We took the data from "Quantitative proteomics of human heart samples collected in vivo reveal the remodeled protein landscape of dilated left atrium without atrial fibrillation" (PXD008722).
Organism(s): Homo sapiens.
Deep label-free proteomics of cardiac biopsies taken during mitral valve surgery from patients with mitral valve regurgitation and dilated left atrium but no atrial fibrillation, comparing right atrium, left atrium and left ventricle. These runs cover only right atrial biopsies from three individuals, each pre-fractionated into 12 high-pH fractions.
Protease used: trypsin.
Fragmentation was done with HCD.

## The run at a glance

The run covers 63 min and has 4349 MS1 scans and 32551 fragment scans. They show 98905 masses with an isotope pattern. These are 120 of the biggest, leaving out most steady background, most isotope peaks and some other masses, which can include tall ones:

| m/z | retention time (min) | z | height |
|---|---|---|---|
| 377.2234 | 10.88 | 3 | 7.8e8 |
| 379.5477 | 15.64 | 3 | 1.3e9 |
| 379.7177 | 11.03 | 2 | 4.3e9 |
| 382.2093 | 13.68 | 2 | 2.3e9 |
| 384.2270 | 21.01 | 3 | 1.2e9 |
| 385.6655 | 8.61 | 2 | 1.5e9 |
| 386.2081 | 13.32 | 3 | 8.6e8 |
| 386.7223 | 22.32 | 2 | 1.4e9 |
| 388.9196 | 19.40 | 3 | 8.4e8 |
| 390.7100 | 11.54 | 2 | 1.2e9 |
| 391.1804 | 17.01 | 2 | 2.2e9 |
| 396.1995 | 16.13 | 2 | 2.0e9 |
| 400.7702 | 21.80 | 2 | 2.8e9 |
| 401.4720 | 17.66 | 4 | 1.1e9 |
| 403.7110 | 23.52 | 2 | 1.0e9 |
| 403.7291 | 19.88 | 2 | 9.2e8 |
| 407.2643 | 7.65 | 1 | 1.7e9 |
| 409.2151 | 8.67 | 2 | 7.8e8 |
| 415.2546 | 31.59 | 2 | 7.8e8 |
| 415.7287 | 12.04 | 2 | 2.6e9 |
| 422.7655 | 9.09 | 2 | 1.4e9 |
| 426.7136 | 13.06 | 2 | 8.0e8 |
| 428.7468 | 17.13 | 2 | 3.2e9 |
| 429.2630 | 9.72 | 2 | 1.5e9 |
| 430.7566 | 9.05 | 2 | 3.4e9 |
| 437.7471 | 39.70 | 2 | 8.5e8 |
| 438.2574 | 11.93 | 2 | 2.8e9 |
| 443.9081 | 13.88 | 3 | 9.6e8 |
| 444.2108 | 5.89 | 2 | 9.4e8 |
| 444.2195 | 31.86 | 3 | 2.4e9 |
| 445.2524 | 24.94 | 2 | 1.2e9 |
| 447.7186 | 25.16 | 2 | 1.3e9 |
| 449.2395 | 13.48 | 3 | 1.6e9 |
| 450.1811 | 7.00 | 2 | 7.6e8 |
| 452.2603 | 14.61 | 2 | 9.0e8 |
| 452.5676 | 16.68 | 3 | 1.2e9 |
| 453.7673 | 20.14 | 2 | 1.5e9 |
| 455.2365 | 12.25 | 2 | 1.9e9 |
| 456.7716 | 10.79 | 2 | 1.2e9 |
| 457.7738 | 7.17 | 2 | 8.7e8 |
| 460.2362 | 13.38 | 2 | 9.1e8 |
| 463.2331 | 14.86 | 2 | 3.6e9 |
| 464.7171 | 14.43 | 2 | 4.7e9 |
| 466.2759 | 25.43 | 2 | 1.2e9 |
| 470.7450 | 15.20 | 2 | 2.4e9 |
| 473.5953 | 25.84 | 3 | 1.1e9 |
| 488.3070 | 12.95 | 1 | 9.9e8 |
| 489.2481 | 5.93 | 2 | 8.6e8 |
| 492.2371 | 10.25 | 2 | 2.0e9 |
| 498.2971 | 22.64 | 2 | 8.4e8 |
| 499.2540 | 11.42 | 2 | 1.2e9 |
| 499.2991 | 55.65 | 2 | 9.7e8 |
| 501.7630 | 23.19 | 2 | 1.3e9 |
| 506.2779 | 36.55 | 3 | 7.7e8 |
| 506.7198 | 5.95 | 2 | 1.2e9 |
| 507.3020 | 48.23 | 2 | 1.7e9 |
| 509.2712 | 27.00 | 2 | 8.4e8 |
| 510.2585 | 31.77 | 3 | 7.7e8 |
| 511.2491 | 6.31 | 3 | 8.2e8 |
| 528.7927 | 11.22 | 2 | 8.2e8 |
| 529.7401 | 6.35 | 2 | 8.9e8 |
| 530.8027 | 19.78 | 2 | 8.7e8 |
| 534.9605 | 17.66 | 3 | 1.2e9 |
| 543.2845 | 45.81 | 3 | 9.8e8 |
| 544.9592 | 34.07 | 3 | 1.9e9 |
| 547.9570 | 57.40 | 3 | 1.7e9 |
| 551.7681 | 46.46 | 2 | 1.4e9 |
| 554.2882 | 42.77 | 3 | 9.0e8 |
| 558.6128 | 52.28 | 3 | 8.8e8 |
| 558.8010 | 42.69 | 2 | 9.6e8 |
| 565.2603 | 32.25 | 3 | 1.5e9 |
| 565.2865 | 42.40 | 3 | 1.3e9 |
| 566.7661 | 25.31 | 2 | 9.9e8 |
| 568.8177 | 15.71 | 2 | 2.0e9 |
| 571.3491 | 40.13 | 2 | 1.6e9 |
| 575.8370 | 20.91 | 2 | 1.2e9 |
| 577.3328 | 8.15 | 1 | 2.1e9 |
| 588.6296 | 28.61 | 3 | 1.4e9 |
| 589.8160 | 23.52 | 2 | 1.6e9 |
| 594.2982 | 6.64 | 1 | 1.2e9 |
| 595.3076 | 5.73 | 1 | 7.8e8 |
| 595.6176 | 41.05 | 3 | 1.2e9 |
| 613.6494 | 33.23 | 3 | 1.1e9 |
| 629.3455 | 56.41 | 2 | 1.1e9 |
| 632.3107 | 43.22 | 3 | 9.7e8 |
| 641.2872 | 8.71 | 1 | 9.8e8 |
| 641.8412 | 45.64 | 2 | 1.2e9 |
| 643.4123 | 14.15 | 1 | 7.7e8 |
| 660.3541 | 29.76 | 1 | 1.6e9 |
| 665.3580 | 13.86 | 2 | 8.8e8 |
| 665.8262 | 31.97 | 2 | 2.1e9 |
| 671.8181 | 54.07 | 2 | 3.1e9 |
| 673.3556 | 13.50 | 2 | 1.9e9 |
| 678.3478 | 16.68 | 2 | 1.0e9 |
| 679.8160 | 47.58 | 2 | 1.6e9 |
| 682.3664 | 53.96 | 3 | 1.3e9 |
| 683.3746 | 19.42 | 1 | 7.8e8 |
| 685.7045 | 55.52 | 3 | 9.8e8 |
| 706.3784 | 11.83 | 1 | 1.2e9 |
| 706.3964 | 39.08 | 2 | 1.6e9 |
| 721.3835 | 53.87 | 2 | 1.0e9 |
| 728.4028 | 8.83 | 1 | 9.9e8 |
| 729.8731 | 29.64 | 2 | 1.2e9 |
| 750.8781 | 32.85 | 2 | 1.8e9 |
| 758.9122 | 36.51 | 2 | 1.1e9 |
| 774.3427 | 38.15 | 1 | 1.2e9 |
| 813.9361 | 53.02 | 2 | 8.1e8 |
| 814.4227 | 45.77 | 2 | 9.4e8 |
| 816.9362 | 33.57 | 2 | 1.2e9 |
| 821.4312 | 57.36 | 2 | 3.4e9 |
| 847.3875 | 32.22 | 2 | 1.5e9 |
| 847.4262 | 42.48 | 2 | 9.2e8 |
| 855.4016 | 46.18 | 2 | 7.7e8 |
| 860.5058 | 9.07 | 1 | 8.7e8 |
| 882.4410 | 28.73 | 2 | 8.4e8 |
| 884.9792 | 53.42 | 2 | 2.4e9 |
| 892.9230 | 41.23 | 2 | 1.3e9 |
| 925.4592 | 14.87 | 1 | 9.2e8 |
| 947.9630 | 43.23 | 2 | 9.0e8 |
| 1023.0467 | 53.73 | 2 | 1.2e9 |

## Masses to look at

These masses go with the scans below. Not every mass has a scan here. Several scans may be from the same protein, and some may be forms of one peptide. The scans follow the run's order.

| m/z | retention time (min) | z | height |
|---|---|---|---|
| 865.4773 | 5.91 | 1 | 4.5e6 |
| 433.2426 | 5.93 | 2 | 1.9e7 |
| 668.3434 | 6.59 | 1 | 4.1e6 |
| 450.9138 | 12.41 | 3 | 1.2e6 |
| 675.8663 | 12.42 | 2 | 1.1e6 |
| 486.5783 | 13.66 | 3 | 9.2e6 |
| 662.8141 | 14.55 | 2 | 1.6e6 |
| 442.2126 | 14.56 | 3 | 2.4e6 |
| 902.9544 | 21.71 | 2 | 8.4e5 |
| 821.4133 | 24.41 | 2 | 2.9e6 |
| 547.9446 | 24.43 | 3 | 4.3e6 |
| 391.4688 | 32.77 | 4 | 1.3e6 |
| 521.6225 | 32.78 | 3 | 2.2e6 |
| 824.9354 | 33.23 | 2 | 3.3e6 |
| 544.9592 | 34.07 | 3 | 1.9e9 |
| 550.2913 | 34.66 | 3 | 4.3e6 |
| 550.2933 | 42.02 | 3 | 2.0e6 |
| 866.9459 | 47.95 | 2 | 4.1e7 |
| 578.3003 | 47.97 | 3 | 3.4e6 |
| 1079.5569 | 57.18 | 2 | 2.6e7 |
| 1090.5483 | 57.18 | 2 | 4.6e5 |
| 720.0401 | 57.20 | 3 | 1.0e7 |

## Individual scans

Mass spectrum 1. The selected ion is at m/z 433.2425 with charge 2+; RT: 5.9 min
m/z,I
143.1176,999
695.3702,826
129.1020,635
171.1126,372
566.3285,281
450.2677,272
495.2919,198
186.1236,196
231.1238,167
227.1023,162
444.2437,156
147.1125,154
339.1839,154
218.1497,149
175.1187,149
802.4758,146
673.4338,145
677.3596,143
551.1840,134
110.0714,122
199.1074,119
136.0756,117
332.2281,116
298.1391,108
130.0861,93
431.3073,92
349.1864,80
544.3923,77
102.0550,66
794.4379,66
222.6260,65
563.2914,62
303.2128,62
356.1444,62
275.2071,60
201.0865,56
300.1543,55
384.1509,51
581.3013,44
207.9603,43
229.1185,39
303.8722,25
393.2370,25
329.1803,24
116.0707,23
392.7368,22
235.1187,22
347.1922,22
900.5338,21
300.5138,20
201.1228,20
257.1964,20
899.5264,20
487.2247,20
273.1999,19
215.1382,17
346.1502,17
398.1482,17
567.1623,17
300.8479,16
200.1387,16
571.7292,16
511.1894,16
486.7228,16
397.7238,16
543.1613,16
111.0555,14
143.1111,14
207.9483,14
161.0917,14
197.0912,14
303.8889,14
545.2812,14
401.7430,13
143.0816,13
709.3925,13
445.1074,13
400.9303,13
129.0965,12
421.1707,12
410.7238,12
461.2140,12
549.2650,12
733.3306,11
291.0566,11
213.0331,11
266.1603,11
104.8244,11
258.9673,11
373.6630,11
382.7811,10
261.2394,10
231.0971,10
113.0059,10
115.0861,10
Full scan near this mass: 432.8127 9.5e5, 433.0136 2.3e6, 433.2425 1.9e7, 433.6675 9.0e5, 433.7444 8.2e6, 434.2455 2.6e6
Peak identities:
147.1125: y1
275.2071: y2
332.2281: y3
495.2919: y4
566.3285: y5
695.3702: y6
794.4379: y7
397.7238: y7(2+)
171.1126: b2
300.1543: b3
129.1020: y1-H2O
130.0861: y1-NH3
257.1964: y2-H2O
677.3596: y6-H2O
339.1839: y6-H2O(2+)
143.1176: a2
186.1236: internal GK
201.0865: internal EA
201.1228: internal VE-CO
229.1185: internal VE
349.1864: internal YGK
421.1707: internal EAYG
102.0550: imm(E)
136.0756: imm(Y)
Peptide call: AVEAYGKK, probability 99%
Protein: Delta-sarcoglycan (SGCD, Q92629)

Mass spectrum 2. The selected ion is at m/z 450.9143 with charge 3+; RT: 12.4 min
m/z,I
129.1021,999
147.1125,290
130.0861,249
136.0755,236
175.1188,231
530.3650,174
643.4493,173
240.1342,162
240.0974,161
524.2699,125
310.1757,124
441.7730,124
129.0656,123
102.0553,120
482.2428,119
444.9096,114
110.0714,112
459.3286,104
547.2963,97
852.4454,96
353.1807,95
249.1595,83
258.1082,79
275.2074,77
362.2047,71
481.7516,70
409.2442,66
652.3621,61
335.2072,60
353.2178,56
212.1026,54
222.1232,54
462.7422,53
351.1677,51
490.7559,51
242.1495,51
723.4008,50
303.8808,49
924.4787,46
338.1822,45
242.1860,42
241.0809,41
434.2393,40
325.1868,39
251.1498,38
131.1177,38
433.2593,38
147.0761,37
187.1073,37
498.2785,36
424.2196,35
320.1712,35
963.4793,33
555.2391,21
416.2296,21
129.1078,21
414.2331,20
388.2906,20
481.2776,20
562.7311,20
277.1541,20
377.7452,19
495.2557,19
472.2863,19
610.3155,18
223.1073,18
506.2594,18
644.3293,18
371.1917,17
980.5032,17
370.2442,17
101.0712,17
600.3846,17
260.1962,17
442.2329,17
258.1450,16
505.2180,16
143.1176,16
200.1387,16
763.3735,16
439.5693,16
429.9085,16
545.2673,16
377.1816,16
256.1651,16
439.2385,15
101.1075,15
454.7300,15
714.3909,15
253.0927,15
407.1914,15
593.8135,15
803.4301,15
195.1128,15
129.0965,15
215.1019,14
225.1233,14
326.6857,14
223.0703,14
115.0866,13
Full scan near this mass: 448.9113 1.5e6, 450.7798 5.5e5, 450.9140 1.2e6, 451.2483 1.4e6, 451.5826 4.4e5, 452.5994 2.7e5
Peak identities:
147.1125: y1
310.1757: y2
409.2442: y3
524.2699: y4
652.3621: y5
326.6857: y5(2+)
723.4008: y6
362.2047: y6(2+)
852.4454: y7
980.5032: y8
490.7559: y8(2+)
547.2963: y9(2+)
258.1450: b2
414.2331: b7(2+)
129.1021: y1-H2O
130.0861: y1-NH3
147.0761: y2-NH3(2+)
506.2594: y4-H2O
963.4793: y8-NH3
481.7516: y8-H2O(2+)
482.2428: y8-NH3(2+)
240.1342: b2-H2O
353.2178: b3-H2O
481.2776: b4-H2O
610.3155: b5-H2O
924.4787: b8-H2O
462.7422: b8-H2O(2+)
593.8135: b10-H2O(2+)
102.0553: a1
444.9096: precursor-H2O(3+)
353.1807: internal IQE-H2O
370.2442: internal KIQ
371.1917: internal IQE
101.0712: imm(Q)
101.1075: imm(K)
136.0755: imm(Y)
Peptide call: EKIQEAKDVYK, probability 99%
Protein: Nicotinamide phosphoribosyltransferase (NAMPT, P43490)

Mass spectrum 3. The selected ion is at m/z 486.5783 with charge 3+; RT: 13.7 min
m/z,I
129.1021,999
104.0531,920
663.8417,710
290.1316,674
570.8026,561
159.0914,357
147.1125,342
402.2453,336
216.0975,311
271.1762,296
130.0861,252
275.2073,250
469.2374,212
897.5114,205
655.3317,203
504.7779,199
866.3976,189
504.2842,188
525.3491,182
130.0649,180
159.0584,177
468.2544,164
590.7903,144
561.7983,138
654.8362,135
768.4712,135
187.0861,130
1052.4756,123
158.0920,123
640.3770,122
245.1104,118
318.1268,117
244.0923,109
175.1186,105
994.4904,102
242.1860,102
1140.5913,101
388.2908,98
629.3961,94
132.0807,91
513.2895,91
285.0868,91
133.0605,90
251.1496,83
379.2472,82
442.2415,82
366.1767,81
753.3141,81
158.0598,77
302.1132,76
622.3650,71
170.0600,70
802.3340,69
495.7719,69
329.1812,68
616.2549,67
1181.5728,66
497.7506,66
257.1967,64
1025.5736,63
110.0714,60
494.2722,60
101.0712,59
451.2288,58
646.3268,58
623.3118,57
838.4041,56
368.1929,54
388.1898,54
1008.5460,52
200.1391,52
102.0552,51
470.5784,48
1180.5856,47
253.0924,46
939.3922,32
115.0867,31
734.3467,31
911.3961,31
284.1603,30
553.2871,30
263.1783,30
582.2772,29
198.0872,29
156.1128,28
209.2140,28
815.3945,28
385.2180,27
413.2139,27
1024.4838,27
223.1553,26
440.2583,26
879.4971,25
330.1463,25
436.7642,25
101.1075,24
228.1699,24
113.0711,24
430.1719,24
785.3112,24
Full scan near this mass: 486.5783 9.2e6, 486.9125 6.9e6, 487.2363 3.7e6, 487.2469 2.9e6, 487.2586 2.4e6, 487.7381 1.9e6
Peak identities:
147.1125: y1
275.2073: y2
388.2908: y3
525.3491: y4
263.1783: y4(2+)
640.3770: y5
768.4712: y6
897.5114: y7
1025.5736: y8
513.2895: y8(2+)
1140.5913: y9
570.8026: y9(2+)
663.8417: y10(2+)
318.1268: b2
129.1021: y1-H2O
130.0861: y1-NH3
257.1967: y2-H2O
622.3650: y5-H2O
879.4971: y7-H2O
440.2583: y7-H2O(2+)
1008.5460: y8-NH3
504.2842: y8-H2O(2+)
504.7779: y8-NH3(2+)
561.7983: y9-H2O(2+)
654.8362: y10-H2O(2+)
655.3317: y10-NH3(2+)
290.1316: a2
216.0975: internal DQ-CO
223.1553: internal HL-CO
242.1860: internal LK
244.0923: internal DQ
251.1496: internal HL
253.0924: internal DH
302.1132: internal WD
366.1767: internal DHL
379.2472: internal HLK
430.1719: internal WDQ
494.2722: internal KDHL
101.0712: imm(Q)
101.1075: imm(K)
102.0552: imm(E)
104.0531: imm(M)
110.0714: imm(H)
159.0914: imm(W)
Peptide call: MWDQEKDHLKK, probability 99%
Protein: NADPH-dependent 3-demethoxyubiquinone 3-hydroxylase, mitochondrial (COQ7, Q99807)

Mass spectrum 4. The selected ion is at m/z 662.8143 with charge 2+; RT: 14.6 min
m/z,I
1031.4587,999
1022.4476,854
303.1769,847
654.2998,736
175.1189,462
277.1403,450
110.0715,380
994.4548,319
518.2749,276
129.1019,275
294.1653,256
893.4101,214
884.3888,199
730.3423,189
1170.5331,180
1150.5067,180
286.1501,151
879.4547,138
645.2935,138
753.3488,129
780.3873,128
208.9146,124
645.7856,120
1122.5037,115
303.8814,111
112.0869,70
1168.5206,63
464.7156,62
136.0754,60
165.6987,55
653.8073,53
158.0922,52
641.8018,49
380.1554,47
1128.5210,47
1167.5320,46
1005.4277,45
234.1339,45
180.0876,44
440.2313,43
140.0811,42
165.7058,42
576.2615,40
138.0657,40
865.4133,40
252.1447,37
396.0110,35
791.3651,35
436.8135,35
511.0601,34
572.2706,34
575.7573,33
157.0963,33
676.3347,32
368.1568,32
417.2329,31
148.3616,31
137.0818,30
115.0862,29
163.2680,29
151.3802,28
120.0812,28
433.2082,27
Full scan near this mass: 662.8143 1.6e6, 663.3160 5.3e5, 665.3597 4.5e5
Peak identities:
175.1189: y1
303.1769: y2
753.3488: y6
884.3888: y7
1031.4587: y8
294.1653: b2
572.2706: b4
730.3423: b6
893.4101: b7
1022.4476: b8
1150.5067: b9
575.7573: b9(2+)
158.0922: y1-NH3
286.1501: y2-NH3
1170.5331: y9-NH3
277.1403: b2-NH3
1005.4277: b8-NH3
865.4133: a7
994.4548: a8
1122.5037: a9
653.8073: precursor-H2O(2+)
654.2998: precursor-NH3(2+)
110.0715: imm(H)
112.0869: imm(R-NH3)
120.0812: imm(F)
136.0754: imm(Y)
576.2615: b9(2+) 13C
Peptide call: HRFMSAYEQR, probability 99%
Protein: Splicing factor 3A subunit 2 (SF3A2, Q15428)

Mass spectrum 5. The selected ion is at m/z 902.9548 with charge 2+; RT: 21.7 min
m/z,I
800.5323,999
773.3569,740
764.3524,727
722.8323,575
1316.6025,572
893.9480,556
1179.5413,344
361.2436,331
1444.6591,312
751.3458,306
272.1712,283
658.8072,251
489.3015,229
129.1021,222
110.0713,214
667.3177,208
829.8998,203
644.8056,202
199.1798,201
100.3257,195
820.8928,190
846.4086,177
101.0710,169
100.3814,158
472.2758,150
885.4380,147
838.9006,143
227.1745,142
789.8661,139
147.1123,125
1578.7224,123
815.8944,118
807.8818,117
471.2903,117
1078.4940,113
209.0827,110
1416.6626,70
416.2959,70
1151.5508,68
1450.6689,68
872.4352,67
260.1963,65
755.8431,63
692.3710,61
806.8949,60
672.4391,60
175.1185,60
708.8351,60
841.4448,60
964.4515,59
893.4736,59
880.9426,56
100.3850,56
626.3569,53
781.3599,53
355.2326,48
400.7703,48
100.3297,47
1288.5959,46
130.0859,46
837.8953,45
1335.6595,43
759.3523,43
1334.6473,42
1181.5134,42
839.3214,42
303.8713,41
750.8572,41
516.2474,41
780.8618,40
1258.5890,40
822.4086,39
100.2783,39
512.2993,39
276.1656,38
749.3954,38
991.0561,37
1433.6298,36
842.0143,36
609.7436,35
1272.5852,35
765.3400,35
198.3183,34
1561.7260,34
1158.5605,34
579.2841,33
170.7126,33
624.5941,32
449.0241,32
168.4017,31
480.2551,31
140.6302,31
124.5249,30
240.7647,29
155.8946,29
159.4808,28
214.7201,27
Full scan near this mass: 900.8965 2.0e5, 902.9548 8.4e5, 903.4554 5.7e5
Peak identities:
147.1123: y1
260.1963: y2
361.2436: y3
489.3015: y4
626.3569: y5
1450.6689: y11
1578.7224: y12
789.8661: y12(2+)
846.4086: y13(2+)
227.1745: b2
355.2326: b3
1078.4940: b8
1179.5413: b9
1316.6025: b10
658.8072: b10(2+)
1444.6591: b11
722.8323: b11(2+)
773.3569: b12(2+)
829.8998: b13(2+)
129.1021: y1-H2O
130.0859: y1-NH3
471.2903: y4-H2O
472.2758: y4-NH3
1433.6298: y11-NH3
780.8618: y12-H2O(2+)
781.3599: y12-NH3(2+)
837.8953: y13-NH3(2+)
764.3524: b12-H2O(2+)
820.8928: b13-H2O(2+)
199.1798: a2
1151.5508: a9
1416.6626: a11
893.9480: precursor-H2O(2+)
480.2551: internal HQTL
101.0710: imm(Q)
110.0713: imm(H)
Peptide call: ILQC[Carbamidomethyl]YREN[Deamidated]THQTLK, probability 55% or ILQ[Deamidated]C[Carbamidomethyl]YRENTHQTLK, probability 10%
Protein: MICOS complex subunit MIC19 (CHCHD3, Q9NX63), if the peptide is right

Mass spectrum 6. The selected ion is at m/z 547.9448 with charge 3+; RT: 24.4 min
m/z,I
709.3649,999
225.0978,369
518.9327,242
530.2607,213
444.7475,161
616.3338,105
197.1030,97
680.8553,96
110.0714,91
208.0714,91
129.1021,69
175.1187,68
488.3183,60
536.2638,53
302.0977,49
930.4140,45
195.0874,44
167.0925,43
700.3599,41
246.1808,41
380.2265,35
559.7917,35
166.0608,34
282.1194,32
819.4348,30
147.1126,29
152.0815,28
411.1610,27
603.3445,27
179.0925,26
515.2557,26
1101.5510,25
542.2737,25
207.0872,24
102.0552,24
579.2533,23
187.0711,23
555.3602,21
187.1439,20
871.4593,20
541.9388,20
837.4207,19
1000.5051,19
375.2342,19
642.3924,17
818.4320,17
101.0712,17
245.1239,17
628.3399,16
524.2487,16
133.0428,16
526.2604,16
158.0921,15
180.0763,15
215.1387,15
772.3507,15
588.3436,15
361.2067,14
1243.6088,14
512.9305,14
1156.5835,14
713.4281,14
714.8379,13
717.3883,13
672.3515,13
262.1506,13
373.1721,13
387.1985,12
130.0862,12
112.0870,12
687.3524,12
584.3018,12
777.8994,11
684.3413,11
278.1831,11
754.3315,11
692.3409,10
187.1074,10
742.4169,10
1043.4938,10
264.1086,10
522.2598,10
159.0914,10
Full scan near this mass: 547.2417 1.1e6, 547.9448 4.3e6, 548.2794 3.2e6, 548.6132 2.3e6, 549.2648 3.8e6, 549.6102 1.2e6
Peak identities:
175.1187: y1
262.1506: y2
375.2342: y3
488.3183: y4
603.3445: y5
380.2265: y6(2+)
444.7475: y7(2+)
559.7917: y9(2+)
616.3338: y10(2+)
680.8553: y11(2+)
709.3649: y12(2+)
777.8994: y13(2+)
518.9327: y13(3+)
225.0978: b2
282.1194: b3
411.1610: b4
524.2487: b5
754.3315: b7
158.0921: y1-NH3
245.1239: y2-NH3
742.4169: y6-NH3
871.4593: y7-NH3
1000.5051: y8-NH3
1101.5510: y9-NH3
700.3599: y12-H2O(2+)
207.0872: b2-H2O
264.1086: b3-H2O
197.1030: a2
541.9388: precursor-H2O(3+)
167.0925: internal HG-CO
187.0711: internal GE
187.1439: internal IT-CO
195.0874: internal HG
215.1387: internal IT
102.0552: imm(E)
110.0714: imm(H)
112.0870: imm(R-NH3)
542.2737: precursor-H2O(3+) 13C
Peptide call: SHGEITEERDILSR, probability 99%
Protein: Calcium-binding and coiled-coil domain-containing protein 1 (CALCOCO1, Q9P1Z2)

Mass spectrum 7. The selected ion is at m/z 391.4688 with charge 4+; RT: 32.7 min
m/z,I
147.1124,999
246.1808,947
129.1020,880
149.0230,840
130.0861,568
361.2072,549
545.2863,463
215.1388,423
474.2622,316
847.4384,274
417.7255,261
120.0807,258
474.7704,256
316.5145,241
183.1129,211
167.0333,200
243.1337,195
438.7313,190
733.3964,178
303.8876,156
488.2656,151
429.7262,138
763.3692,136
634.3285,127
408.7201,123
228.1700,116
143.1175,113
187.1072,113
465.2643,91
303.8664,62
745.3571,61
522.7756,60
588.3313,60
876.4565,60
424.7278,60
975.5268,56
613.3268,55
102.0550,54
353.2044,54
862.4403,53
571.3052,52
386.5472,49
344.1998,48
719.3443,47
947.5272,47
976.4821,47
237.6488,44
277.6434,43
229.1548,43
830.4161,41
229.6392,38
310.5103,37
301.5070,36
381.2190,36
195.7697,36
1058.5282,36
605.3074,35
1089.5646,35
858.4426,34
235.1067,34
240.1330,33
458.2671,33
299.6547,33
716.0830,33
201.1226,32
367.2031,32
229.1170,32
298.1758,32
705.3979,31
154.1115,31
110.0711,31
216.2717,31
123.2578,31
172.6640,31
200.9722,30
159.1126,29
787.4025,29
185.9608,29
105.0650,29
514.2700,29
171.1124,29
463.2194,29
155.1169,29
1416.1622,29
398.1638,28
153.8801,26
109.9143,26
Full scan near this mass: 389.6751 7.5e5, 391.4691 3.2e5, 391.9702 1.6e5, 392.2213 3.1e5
Peak identities:
147.1124: y1
246.1808: y2
361.2072: y3
237.6488: y4(2+)
588.3313: y5
243.1337: b2
876.4565: b7
438.7313: b7(2+)
975.5268: b8
488.2656: b8(2+)
1089.5646: b9
545.2863: b9(2+)
129.1020: y1-H2O
130.0861: y1-NH3
228.1700: y2-H2O
229.1548: y2-NH3
571.3052: y5-NH3
858.4426: b7-H2O
429.7262: b7-H2O(2+)
215.1388: a2
947.5272: a8
159.1126: internal SV-CO
187.1072: internal SV
201.1226: internal LD-CO
229.1170: internal LD
235.1067: internal FS
102.0550: imm(E)
120.0807: imm(F)
Peptide call: LEKDRFSVNLDVK, probability 99%
Protein: Alpha-crystallin B chain (CRYAB, P02511)

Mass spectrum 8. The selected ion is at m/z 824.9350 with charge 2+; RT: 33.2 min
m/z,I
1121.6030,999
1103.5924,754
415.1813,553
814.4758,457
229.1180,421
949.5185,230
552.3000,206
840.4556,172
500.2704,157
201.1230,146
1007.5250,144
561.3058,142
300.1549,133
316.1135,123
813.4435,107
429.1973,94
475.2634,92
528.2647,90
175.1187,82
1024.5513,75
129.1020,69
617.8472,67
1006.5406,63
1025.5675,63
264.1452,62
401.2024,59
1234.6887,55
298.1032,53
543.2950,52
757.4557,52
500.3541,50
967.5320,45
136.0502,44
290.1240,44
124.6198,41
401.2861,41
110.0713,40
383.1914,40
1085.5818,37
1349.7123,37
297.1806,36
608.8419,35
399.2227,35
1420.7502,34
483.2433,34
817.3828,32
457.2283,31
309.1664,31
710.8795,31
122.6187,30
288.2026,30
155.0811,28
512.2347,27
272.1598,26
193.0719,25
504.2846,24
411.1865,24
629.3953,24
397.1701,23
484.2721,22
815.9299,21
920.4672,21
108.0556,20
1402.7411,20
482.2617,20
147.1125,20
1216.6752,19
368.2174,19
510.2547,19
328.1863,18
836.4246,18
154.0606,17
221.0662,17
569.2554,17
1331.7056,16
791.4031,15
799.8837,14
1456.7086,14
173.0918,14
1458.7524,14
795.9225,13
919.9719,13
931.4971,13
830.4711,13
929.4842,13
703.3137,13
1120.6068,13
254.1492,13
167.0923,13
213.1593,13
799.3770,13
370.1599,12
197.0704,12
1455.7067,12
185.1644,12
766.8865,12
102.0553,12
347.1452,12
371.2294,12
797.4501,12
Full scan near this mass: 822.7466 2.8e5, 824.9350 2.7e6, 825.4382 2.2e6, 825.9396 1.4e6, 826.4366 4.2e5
Peak identities:
175.1187: y1
288.2026: y2
401.2861: y3
500.3541: y4
629.3953: y5
757.4557: y6
814.4758: y7
967.5320: y8
484.2721: y8(2+)
1024.5513: y9
1121.6030: y10
561.3058: y10(2+)
1234.6887: y11
617.8472: y11(2+)
1349.7123: y12
1420.7502: y13
710.8795: y13(2+)
229.1180: b2
300.1549: b3
415.1813: b4
528.2647: b5
797.4501: y7-NH3
949.5185: y8-H2O
475.2634: y8-H2O(2+)
1006.5406: y9-H2O
1007.5250: y9-NH3
1103.5924: y10-H2O
552.3000: y10-H2O(2+)
1216.6752: y11-H2O
608.8419: y11-H2O(2+)
1331.7056: y12-H2O
1402.7411: y13-H2O
766.8865: y14-NH3(2+)
397.1701: b4-H2O
510.2547: b5-H2O
817.3828: b8-H2O
201.1230: a2
272.1598: a3
500.2704: a5
815.9299: precursor-H2O(2+)
155.0811: internal PG
185.1644: internal VL-CO
213.1593: internal VL
298.1032: internal EAD-H2O
316.1135: internal EAD
383.1914: internal DIPG
429.1973: internal EADI
102.0553: imm(E)
110.0713: imm(H)
Peptide call: VEADIPGH[Oxidation]GQEVLIR, probability 75%
Protein: Myoglobin (MB, P02144), if the peptide is right

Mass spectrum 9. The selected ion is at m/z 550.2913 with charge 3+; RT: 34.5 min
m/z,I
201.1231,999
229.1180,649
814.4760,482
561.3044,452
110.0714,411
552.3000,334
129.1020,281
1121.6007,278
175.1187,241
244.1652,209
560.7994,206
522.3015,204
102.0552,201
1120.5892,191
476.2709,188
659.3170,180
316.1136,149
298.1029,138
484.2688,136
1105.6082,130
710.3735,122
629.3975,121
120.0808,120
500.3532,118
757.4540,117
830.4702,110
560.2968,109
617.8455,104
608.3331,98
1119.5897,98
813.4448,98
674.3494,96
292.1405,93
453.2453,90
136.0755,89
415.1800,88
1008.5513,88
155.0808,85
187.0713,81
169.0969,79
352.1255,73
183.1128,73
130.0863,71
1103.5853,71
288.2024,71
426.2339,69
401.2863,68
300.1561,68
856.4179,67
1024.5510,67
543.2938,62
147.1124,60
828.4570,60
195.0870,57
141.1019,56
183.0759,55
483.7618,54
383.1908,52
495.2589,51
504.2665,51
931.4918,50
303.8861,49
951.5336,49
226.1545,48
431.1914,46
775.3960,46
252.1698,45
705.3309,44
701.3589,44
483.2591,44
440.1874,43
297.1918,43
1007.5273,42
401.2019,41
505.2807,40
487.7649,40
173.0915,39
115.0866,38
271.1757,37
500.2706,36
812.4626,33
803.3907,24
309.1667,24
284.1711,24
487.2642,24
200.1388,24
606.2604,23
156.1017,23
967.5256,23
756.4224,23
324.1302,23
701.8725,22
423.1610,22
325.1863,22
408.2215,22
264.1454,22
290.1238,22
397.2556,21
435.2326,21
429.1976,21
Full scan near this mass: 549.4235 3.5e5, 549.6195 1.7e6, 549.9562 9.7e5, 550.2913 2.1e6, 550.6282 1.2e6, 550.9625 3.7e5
Peak identities:
175.1187: y1
288.2024: y2
401.2863: y3
500.3532: y4
629.3975: y5
757.4540: y6
814.4760: y7
951.5336: y8
476.2709: y8(2+)
1008.5513: y9
1121.6007: y10
561.3044: y10(2+)
617.8455: y11(2+)
775.3960: y14(2+)
229.1180: b2
300.1561: b3
415.1800: b4
271.1757: y2-NH3
1103.5853: y10-H2O
552.3000: y10-H2O(2+)
701.8725: y13-H2O(2+)
201.1231: a2
187.0713: internal AD
195.0870: internal GH
298.1029: internal EAD-H2O
316.1136: internal EAD
429.1976: internal EADI
102.0552: imm(E)
110.0714: imm(H)
Peptide call: VEADIP[Oxidation]GHGQEVLIR, probability 65%
Protein: Myoglobin (MB, P02144), if the peptide is right

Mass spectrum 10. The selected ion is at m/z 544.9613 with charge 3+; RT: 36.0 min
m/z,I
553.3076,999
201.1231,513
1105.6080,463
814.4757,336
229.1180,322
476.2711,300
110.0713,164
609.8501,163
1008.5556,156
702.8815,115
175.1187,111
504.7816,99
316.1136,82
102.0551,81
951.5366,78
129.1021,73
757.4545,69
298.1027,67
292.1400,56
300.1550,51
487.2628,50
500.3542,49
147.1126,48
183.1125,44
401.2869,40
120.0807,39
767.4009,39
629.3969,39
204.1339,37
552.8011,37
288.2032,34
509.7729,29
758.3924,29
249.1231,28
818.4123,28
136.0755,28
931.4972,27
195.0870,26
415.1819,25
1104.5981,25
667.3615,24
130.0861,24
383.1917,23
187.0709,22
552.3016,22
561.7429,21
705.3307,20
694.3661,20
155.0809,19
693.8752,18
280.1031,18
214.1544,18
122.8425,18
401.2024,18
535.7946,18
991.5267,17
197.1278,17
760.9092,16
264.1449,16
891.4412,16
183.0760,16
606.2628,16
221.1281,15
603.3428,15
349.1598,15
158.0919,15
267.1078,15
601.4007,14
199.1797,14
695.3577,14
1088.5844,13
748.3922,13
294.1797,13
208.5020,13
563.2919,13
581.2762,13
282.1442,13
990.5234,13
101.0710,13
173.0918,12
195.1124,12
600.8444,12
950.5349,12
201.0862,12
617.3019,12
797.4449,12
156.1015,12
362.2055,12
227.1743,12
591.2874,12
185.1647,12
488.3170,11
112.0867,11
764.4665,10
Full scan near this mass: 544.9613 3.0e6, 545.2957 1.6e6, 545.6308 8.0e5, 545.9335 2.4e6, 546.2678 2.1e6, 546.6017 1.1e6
Peak identities:
175.1187: y1
288.2032: y2
401.2869: y3
500.3542: y4
629.3969: y5
757.4545: y6
814.4757: y7
951.5366: y8
476.2711: y8(2+)
1008.5556: y9
504.7816: y9(2+)
1105.6080: y10
553.3076: y10(2+)
609.8501: y11(2+)
667.3615: y12(2+)
702.8815: y13(2+)
767.4009: y14(2+)
229.1180: b2
300.1550: b3
415.1819: b4
158.0919: y1-NH3
797.4449: y7-NH3
991.5267: y9-NH3
1088.5844: y10-NH3
600.8444: y11-H2O(2+)
693.8752: y13-H2O(2+)
694.3661: y13-NH3(2+)
758.3924: y14-H2O(2+)
282.1442: b3-H2O
201.1231: a2
155.0809: internal PG
173.0918: internal EA-CO
183.0760: internal EA-H2O
187.0709: internal AD
195.0870: internal GH
199.1797: internal LI-CO
201.0862: internal EA
227.1743: internal LI
292.1400: internal PGH
298.1027: internal EAD-H2O
316.1136: internal EAD
349.1598: internal PGHG
383.1917: internal DIPG
606.2628: internal PGHGQE
101.0710: imm(Q)
102.0551: imm(E)
110.0713: imm(H)
112.0867: imm(R-NH3)
Peptide call: VEADIPGHGQEVLIR, probability 99%
Protein: Myoglobin (MB, P02144)

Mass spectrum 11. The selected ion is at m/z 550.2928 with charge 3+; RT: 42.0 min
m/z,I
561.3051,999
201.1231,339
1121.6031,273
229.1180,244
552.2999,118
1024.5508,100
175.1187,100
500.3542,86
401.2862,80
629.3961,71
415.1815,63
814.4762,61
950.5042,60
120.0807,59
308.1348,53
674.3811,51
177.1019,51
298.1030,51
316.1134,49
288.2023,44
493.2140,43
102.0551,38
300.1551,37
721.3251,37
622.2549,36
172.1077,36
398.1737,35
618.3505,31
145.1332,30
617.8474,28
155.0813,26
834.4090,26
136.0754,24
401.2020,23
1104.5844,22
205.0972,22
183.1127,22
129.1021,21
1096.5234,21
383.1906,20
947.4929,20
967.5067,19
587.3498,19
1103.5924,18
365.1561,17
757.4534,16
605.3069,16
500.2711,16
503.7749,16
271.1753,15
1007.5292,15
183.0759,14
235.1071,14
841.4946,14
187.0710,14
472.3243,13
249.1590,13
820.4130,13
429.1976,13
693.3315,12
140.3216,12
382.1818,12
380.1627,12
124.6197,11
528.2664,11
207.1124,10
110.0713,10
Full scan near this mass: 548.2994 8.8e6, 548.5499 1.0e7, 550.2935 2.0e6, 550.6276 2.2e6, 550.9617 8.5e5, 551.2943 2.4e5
Peak identities:
175.1187: y1
288.2023: y2
401.2862: y3
500.3542: y4
629.3961: y5
757.4534: y6
814.4762: y7
1024.5508: y9
1121.6031: y10
561.3051: y10(2+)
617.8474: y11(2+)
229.1180: b2
300.1551: b3
415.1815: b4
528.2664: b5
271.1753: y2-NH3
950.5042: y8-NH3
1007.5292: y9-NH3
503.7749: y9-H2O(2+)
1103.5924: y10-H2O
1104.5844: y10-NH3
552.2999: y10-H2O(2+)
201.1231: a2
500.2711: a5
155.0813: internal PG
187.0710: internal AD
298.1030: internal EAD-H2O
308.1348: internal PGH[Oxidation]
316.1134: internal EAD
365.1561: internal PGH[Oxidation]G
383.1906: internal DIPG
429.1976: internal EADI
493.2140: internal PGH[Oxidation]GQ
622.2549: internal PGH[Oxidation]GQE
102.0551: imm(E)
110.0713: imm(H)
618.3505: y11(2+) 13C
Peptide call: VEADIPGH[Oxidation]GQEVLIR, probability 40% or VEADIP[Oxidation]GHGQEVLIR, probability 35%
Protein: Myoglobin (MB, P02144), if the peptide is right

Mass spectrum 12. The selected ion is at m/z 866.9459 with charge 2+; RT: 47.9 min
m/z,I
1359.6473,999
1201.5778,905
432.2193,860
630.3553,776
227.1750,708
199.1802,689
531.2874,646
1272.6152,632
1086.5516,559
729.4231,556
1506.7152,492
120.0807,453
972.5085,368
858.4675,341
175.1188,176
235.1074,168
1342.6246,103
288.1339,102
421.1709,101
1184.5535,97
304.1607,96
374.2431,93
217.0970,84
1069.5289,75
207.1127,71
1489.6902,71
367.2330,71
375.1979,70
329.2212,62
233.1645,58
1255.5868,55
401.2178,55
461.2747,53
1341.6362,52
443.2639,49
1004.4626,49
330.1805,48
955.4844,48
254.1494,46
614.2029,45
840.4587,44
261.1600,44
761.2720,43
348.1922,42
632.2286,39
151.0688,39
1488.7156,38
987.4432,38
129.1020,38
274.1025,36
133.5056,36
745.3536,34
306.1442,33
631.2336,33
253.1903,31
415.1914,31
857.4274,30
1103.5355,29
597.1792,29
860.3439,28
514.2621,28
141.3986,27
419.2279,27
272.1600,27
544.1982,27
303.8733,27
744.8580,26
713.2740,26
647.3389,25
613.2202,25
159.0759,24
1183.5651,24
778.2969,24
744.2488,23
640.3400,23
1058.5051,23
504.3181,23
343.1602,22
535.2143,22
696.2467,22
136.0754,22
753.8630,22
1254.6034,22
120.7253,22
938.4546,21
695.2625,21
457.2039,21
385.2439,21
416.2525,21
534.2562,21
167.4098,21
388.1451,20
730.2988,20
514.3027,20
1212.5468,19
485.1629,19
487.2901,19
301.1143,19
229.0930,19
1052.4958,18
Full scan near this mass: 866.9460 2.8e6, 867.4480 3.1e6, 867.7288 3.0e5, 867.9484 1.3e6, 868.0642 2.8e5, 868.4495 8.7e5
Peak identities:
175.1188: y1
304.1607: y2
375.1979: y3
432.2193: y4
531.2874: y5
630.3553: y6
729.4231: y7
858.4675: y8
972.5085: y9
1086.5516: y10
1201.5778: y11
1272.6152: y12
1359.6473: y13
1506.7152: y14
753.8630: y14(2+)
227.1750: b2
374.2431: b3
461.2747: b4
647.3389: b6
1004.4626: b9
1103.5355: b10
415.1914: y4-NH3
514.2621: y5-NH3
840.4587: y8-H2O
955.4844: y9-NH3
1069.5289: y10-NH3
1183.5651: y11-H2O
1184.5535: y11-NH3
1254.6034: y12-H2O
1255.5868: y12-NH3
1341.6362: y13-H2O
1342.6246: y13-NH3
1488.7156: y14-H2O
1489.6902: y14-NH3
744.8580: y14-H2O(2+)
745.3536: y14-NH3(2+)
443.2639: b4-H2O
514.3027: b5-H2O
987.4432: b9-NH3
199.1802: a2
159.0759: internal SA
207.1127: internal FS-CO
217.0970: internal FS-H2O
229.0930: internal NN
233.1645: internal LF-CO
235.1074: internal FS
261.1600: internal LF
274.1025: internal SAD
288.1339: internal FSA-H2O
301.1143: internal ADN
306.1442: internal FSA
330.1805: internal LFS-H2O
343.1602: internal NEV
348.1922: internal LFS
388.1451: internal SADN
419.2279: internal LFSA
421.1709: internal FSAD
457.2039: internal NNEV
120.0807: imm(F)
Peptide call: LLFSADNNEVVVGAER, probability 99%
Protein: Delta-sarcoglycan (SGCD, Q92629)

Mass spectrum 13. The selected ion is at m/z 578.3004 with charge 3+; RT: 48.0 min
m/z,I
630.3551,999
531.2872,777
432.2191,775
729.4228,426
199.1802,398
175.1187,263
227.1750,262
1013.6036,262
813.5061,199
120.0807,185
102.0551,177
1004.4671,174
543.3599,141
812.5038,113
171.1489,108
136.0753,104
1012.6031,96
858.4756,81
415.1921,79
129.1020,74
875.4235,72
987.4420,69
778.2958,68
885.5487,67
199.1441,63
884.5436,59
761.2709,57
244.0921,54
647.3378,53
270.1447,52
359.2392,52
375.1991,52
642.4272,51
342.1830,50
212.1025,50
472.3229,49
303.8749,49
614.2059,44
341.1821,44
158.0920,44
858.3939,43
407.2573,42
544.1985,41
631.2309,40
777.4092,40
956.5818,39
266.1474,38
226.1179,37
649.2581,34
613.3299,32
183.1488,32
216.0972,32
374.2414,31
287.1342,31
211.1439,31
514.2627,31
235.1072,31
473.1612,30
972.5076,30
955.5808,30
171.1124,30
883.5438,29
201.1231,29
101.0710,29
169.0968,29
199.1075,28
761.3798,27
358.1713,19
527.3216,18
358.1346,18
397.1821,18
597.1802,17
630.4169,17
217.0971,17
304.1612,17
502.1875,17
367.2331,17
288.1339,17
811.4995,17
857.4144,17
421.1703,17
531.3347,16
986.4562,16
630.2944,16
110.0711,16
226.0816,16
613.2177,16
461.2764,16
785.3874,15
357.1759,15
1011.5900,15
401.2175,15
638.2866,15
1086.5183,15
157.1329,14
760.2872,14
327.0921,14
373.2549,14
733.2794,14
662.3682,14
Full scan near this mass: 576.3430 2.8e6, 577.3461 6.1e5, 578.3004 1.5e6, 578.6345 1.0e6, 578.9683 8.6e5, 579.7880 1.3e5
Same neutral mass as scan 12, in a different charge state and at about the same time. The peaks in common include scan 12's y1, y2, y3, y4, y5, y6, y7 and y9.
Peak identities:
175.1187: y1
304.1612: y2
375.1991: y3
432.2191: y4
531.2872: y5
266.1474: y5(2+)
630.3551: y6
729.4228: y7
972.5076: y9
227.1750: b2
374.2414: b3
461.2764: b4
647.3378: b6
761.3798: b7
875.4235: b8
1004.4671: b9
158.0920: y1-NH3
287.1342: y2-NH3
358.1713: y3-NH3
415.1921: y4-NH3
514.2627: y5-NH3
613.3299: y6-NH3
857.4144: b8-H2O
858.3939: b8-NH3
986.4562: b9-H2O
987.4420: b9-NH3
199.1802: a2
171.1489: internal VV-CO
199.1441: internal VV
216.0972: internal NE-CO
217.0971: internal FS-H2O
226.0816: internal NE-H2O
235.1072: internal FS
244.0921: internal NE
357.1759: internal VGAE
358.1346: internal NNE
421.1703: internal FSAD
473.1612: internal DNNE
102.0551: imm(E)
120.0807: imm(F)
Peptide call: LLFSADNNEVVVGAER, probability 99%
Protein: Delta-sarcoglycan (SGCD, Q92629)

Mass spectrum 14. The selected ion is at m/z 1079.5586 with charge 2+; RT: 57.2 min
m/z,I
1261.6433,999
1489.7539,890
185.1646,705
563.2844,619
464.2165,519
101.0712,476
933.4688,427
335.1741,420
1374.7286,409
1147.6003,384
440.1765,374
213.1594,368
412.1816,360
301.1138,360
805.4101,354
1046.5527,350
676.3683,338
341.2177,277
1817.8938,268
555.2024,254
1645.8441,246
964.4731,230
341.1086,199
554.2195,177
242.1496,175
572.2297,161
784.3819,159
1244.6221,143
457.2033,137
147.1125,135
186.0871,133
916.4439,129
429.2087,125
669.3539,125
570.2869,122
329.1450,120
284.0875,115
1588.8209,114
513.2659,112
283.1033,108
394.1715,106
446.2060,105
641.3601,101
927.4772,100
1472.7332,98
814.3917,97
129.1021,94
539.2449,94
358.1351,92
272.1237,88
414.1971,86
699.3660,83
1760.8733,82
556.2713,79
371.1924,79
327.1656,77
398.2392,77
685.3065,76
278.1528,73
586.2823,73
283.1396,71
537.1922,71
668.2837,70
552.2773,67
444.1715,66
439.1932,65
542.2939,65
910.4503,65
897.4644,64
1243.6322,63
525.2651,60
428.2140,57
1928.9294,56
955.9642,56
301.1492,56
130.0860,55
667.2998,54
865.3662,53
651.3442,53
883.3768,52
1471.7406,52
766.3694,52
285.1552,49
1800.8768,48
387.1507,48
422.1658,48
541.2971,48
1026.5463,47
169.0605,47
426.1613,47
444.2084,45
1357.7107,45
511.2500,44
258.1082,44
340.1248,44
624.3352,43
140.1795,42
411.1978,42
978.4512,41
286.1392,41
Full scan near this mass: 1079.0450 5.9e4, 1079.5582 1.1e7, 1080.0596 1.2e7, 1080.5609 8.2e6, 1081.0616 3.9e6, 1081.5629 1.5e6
Peak identities:
147.1125: y1
278.1528: y2
335.1741: y3
464.2165: y4
563.2844: y5
676.3683: y6
805.4101: y7
933.4688: y8
1046.5527: y9
1147.6003: y10
1261.6433: y11
1374.7286: y12
1489.7539: y13
1588.8209: y14
1645.8441: y15
1760.8733: y16
1817.8938: y17
213.1594: b2
341.2177: b3
398.2392: b4
513.2659: b5
570.2869: b6
669.3539: b7
784.3819: b8
897.4644: b9
129.1021: y1-H2O
130.0860: y1-NH3
446.2060: y4-H2O
916.4439: y8-NH3
1243.6322: y11-H2O
1244.6221: y11-NH3
1357.7107: y12-NH3
1471.7406: y13-H2O
1472.7332: y13-NH3
1800.8768: y17-NH3
1928.9294: y18-NH3
964.4731: y18-H2O(2+)
552.2773: b6-H2O
651.3442: b7-H2O
766.3694: b8-H2O
185.1646: a2
542.2939: a6
641.3601: a7
186.0871: internal QG
242.1496: internal IQ
258.1082: internal QE
272.1237: internal DGV
286.1392: internal VEG
301.1138: internal QGD
329.1450: internal GDGV
358.1351: internal QGDG
371.1924: internal LQE
387.1507: internal DGVD
414.1971: internal IQGD
444.2084: internal DINT
101.0712: imm(Q)
Peptide call: VIQGDGVDINTLQEIVEGMK, probability 99%
Protein: Nicotinamide phosphoribosyltransferase (NAMPT, P43490)

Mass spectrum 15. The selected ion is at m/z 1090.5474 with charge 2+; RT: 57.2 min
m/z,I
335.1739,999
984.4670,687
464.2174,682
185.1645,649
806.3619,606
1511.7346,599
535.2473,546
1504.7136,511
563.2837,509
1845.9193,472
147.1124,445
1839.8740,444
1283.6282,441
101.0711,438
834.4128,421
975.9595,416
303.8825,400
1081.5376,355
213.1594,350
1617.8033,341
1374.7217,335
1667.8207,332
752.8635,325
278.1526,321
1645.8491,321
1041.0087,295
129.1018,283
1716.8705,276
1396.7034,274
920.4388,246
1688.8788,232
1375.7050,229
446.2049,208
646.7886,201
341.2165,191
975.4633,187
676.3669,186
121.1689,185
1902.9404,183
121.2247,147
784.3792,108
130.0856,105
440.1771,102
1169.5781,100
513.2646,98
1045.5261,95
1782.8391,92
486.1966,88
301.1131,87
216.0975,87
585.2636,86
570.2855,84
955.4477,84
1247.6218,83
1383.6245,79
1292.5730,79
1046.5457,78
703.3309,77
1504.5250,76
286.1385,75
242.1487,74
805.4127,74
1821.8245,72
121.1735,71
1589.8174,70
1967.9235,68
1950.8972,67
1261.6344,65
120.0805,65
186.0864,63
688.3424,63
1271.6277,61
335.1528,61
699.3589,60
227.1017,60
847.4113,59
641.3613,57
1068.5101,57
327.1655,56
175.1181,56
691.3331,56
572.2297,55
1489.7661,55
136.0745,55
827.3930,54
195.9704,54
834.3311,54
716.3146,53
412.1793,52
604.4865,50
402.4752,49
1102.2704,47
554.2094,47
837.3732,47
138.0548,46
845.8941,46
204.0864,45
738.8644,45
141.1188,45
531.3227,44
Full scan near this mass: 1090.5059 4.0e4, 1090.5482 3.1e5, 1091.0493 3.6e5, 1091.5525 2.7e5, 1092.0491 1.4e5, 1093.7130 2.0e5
Peak identities: -
Peptide call: no peptide assigned

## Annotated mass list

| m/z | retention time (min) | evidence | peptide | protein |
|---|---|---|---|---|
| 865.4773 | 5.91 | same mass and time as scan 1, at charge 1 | AVEAYGKK | SGCD |
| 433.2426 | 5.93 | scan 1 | AVEAYGKK | SGCD |
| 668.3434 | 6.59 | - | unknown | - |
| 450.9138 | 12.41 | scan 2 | EKIQEAKDVYK | NAMPT |
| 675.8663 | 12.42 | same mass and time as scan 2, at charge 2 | EKIQEAKDVYK | NAMPT |
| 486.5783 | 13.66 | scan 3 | MWDQEKDHLKK | COQ7 |
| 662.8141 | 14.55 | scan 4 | HRFMSAYEQR | SF3A2 |
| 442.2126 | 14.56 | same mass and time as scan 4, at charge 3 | HRFMSAYEQR | SF3A2 |
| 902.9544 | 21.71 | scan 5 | ILQC[Carbamidomethyl]YREN[Deamidated]THQTLK (uncertain) | CHCHD3, if the peptide is right |
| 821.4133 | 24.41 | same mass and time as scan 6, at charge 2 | SHGEITEERDILSR | CALCOCO1 |
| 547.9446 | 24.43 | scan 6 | SHGEITEERDILSR | CALCOCO1 |
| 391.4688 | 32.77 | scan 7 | LEKDRFSVNLDVK | CRYAB |
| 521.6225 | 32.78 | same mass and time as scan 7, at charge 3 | LEKDRFSVNLDVK | CRYAB |
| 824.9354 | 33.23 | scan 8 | VEADIPGH[Oxidation]GQEVLIR (uncertain) | MB, if the peptide is right |
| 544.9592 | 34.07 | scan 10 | VEADIPGHGQEVLIR | MB |
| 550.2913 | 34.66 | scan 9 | VEADIP[Oxidation]GHGQEVLIR (uncertain) | MB, if the peptide is right |
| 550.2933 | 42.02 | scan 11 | VEADIPGH[Oxidation]GQEVLIR (only a guess) | MB, if the peptide is right |
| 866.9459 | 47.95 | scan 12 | LLFSADNNEVVVGAER | SGCD |
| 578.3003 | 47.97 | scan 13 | LLFSADNNEVVVGAER | SGCD |
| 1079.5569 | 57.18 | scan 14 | VIQGDGVDINTLQEIVEGMK | NAMPT |
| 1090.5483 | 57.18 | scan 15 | unknown | - |
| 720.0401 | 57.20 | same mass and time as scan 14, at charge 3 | VIQGDGVDINTLQEIVEGMK | NAMPT |

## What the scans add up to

- Scans 1, 12 and 13: 2 peptides of Delta-sarcoglycan (SGCD, Q92629). These scans cover residues 130-137 and 147-162 of its 289 residues.
- Scans 2 and 14: 2 peptides of Nicotinamide phosphoribosyltransferase (NAMPT, P43490). These scans cover residues 78-88 and 350-369 of its 491 residues.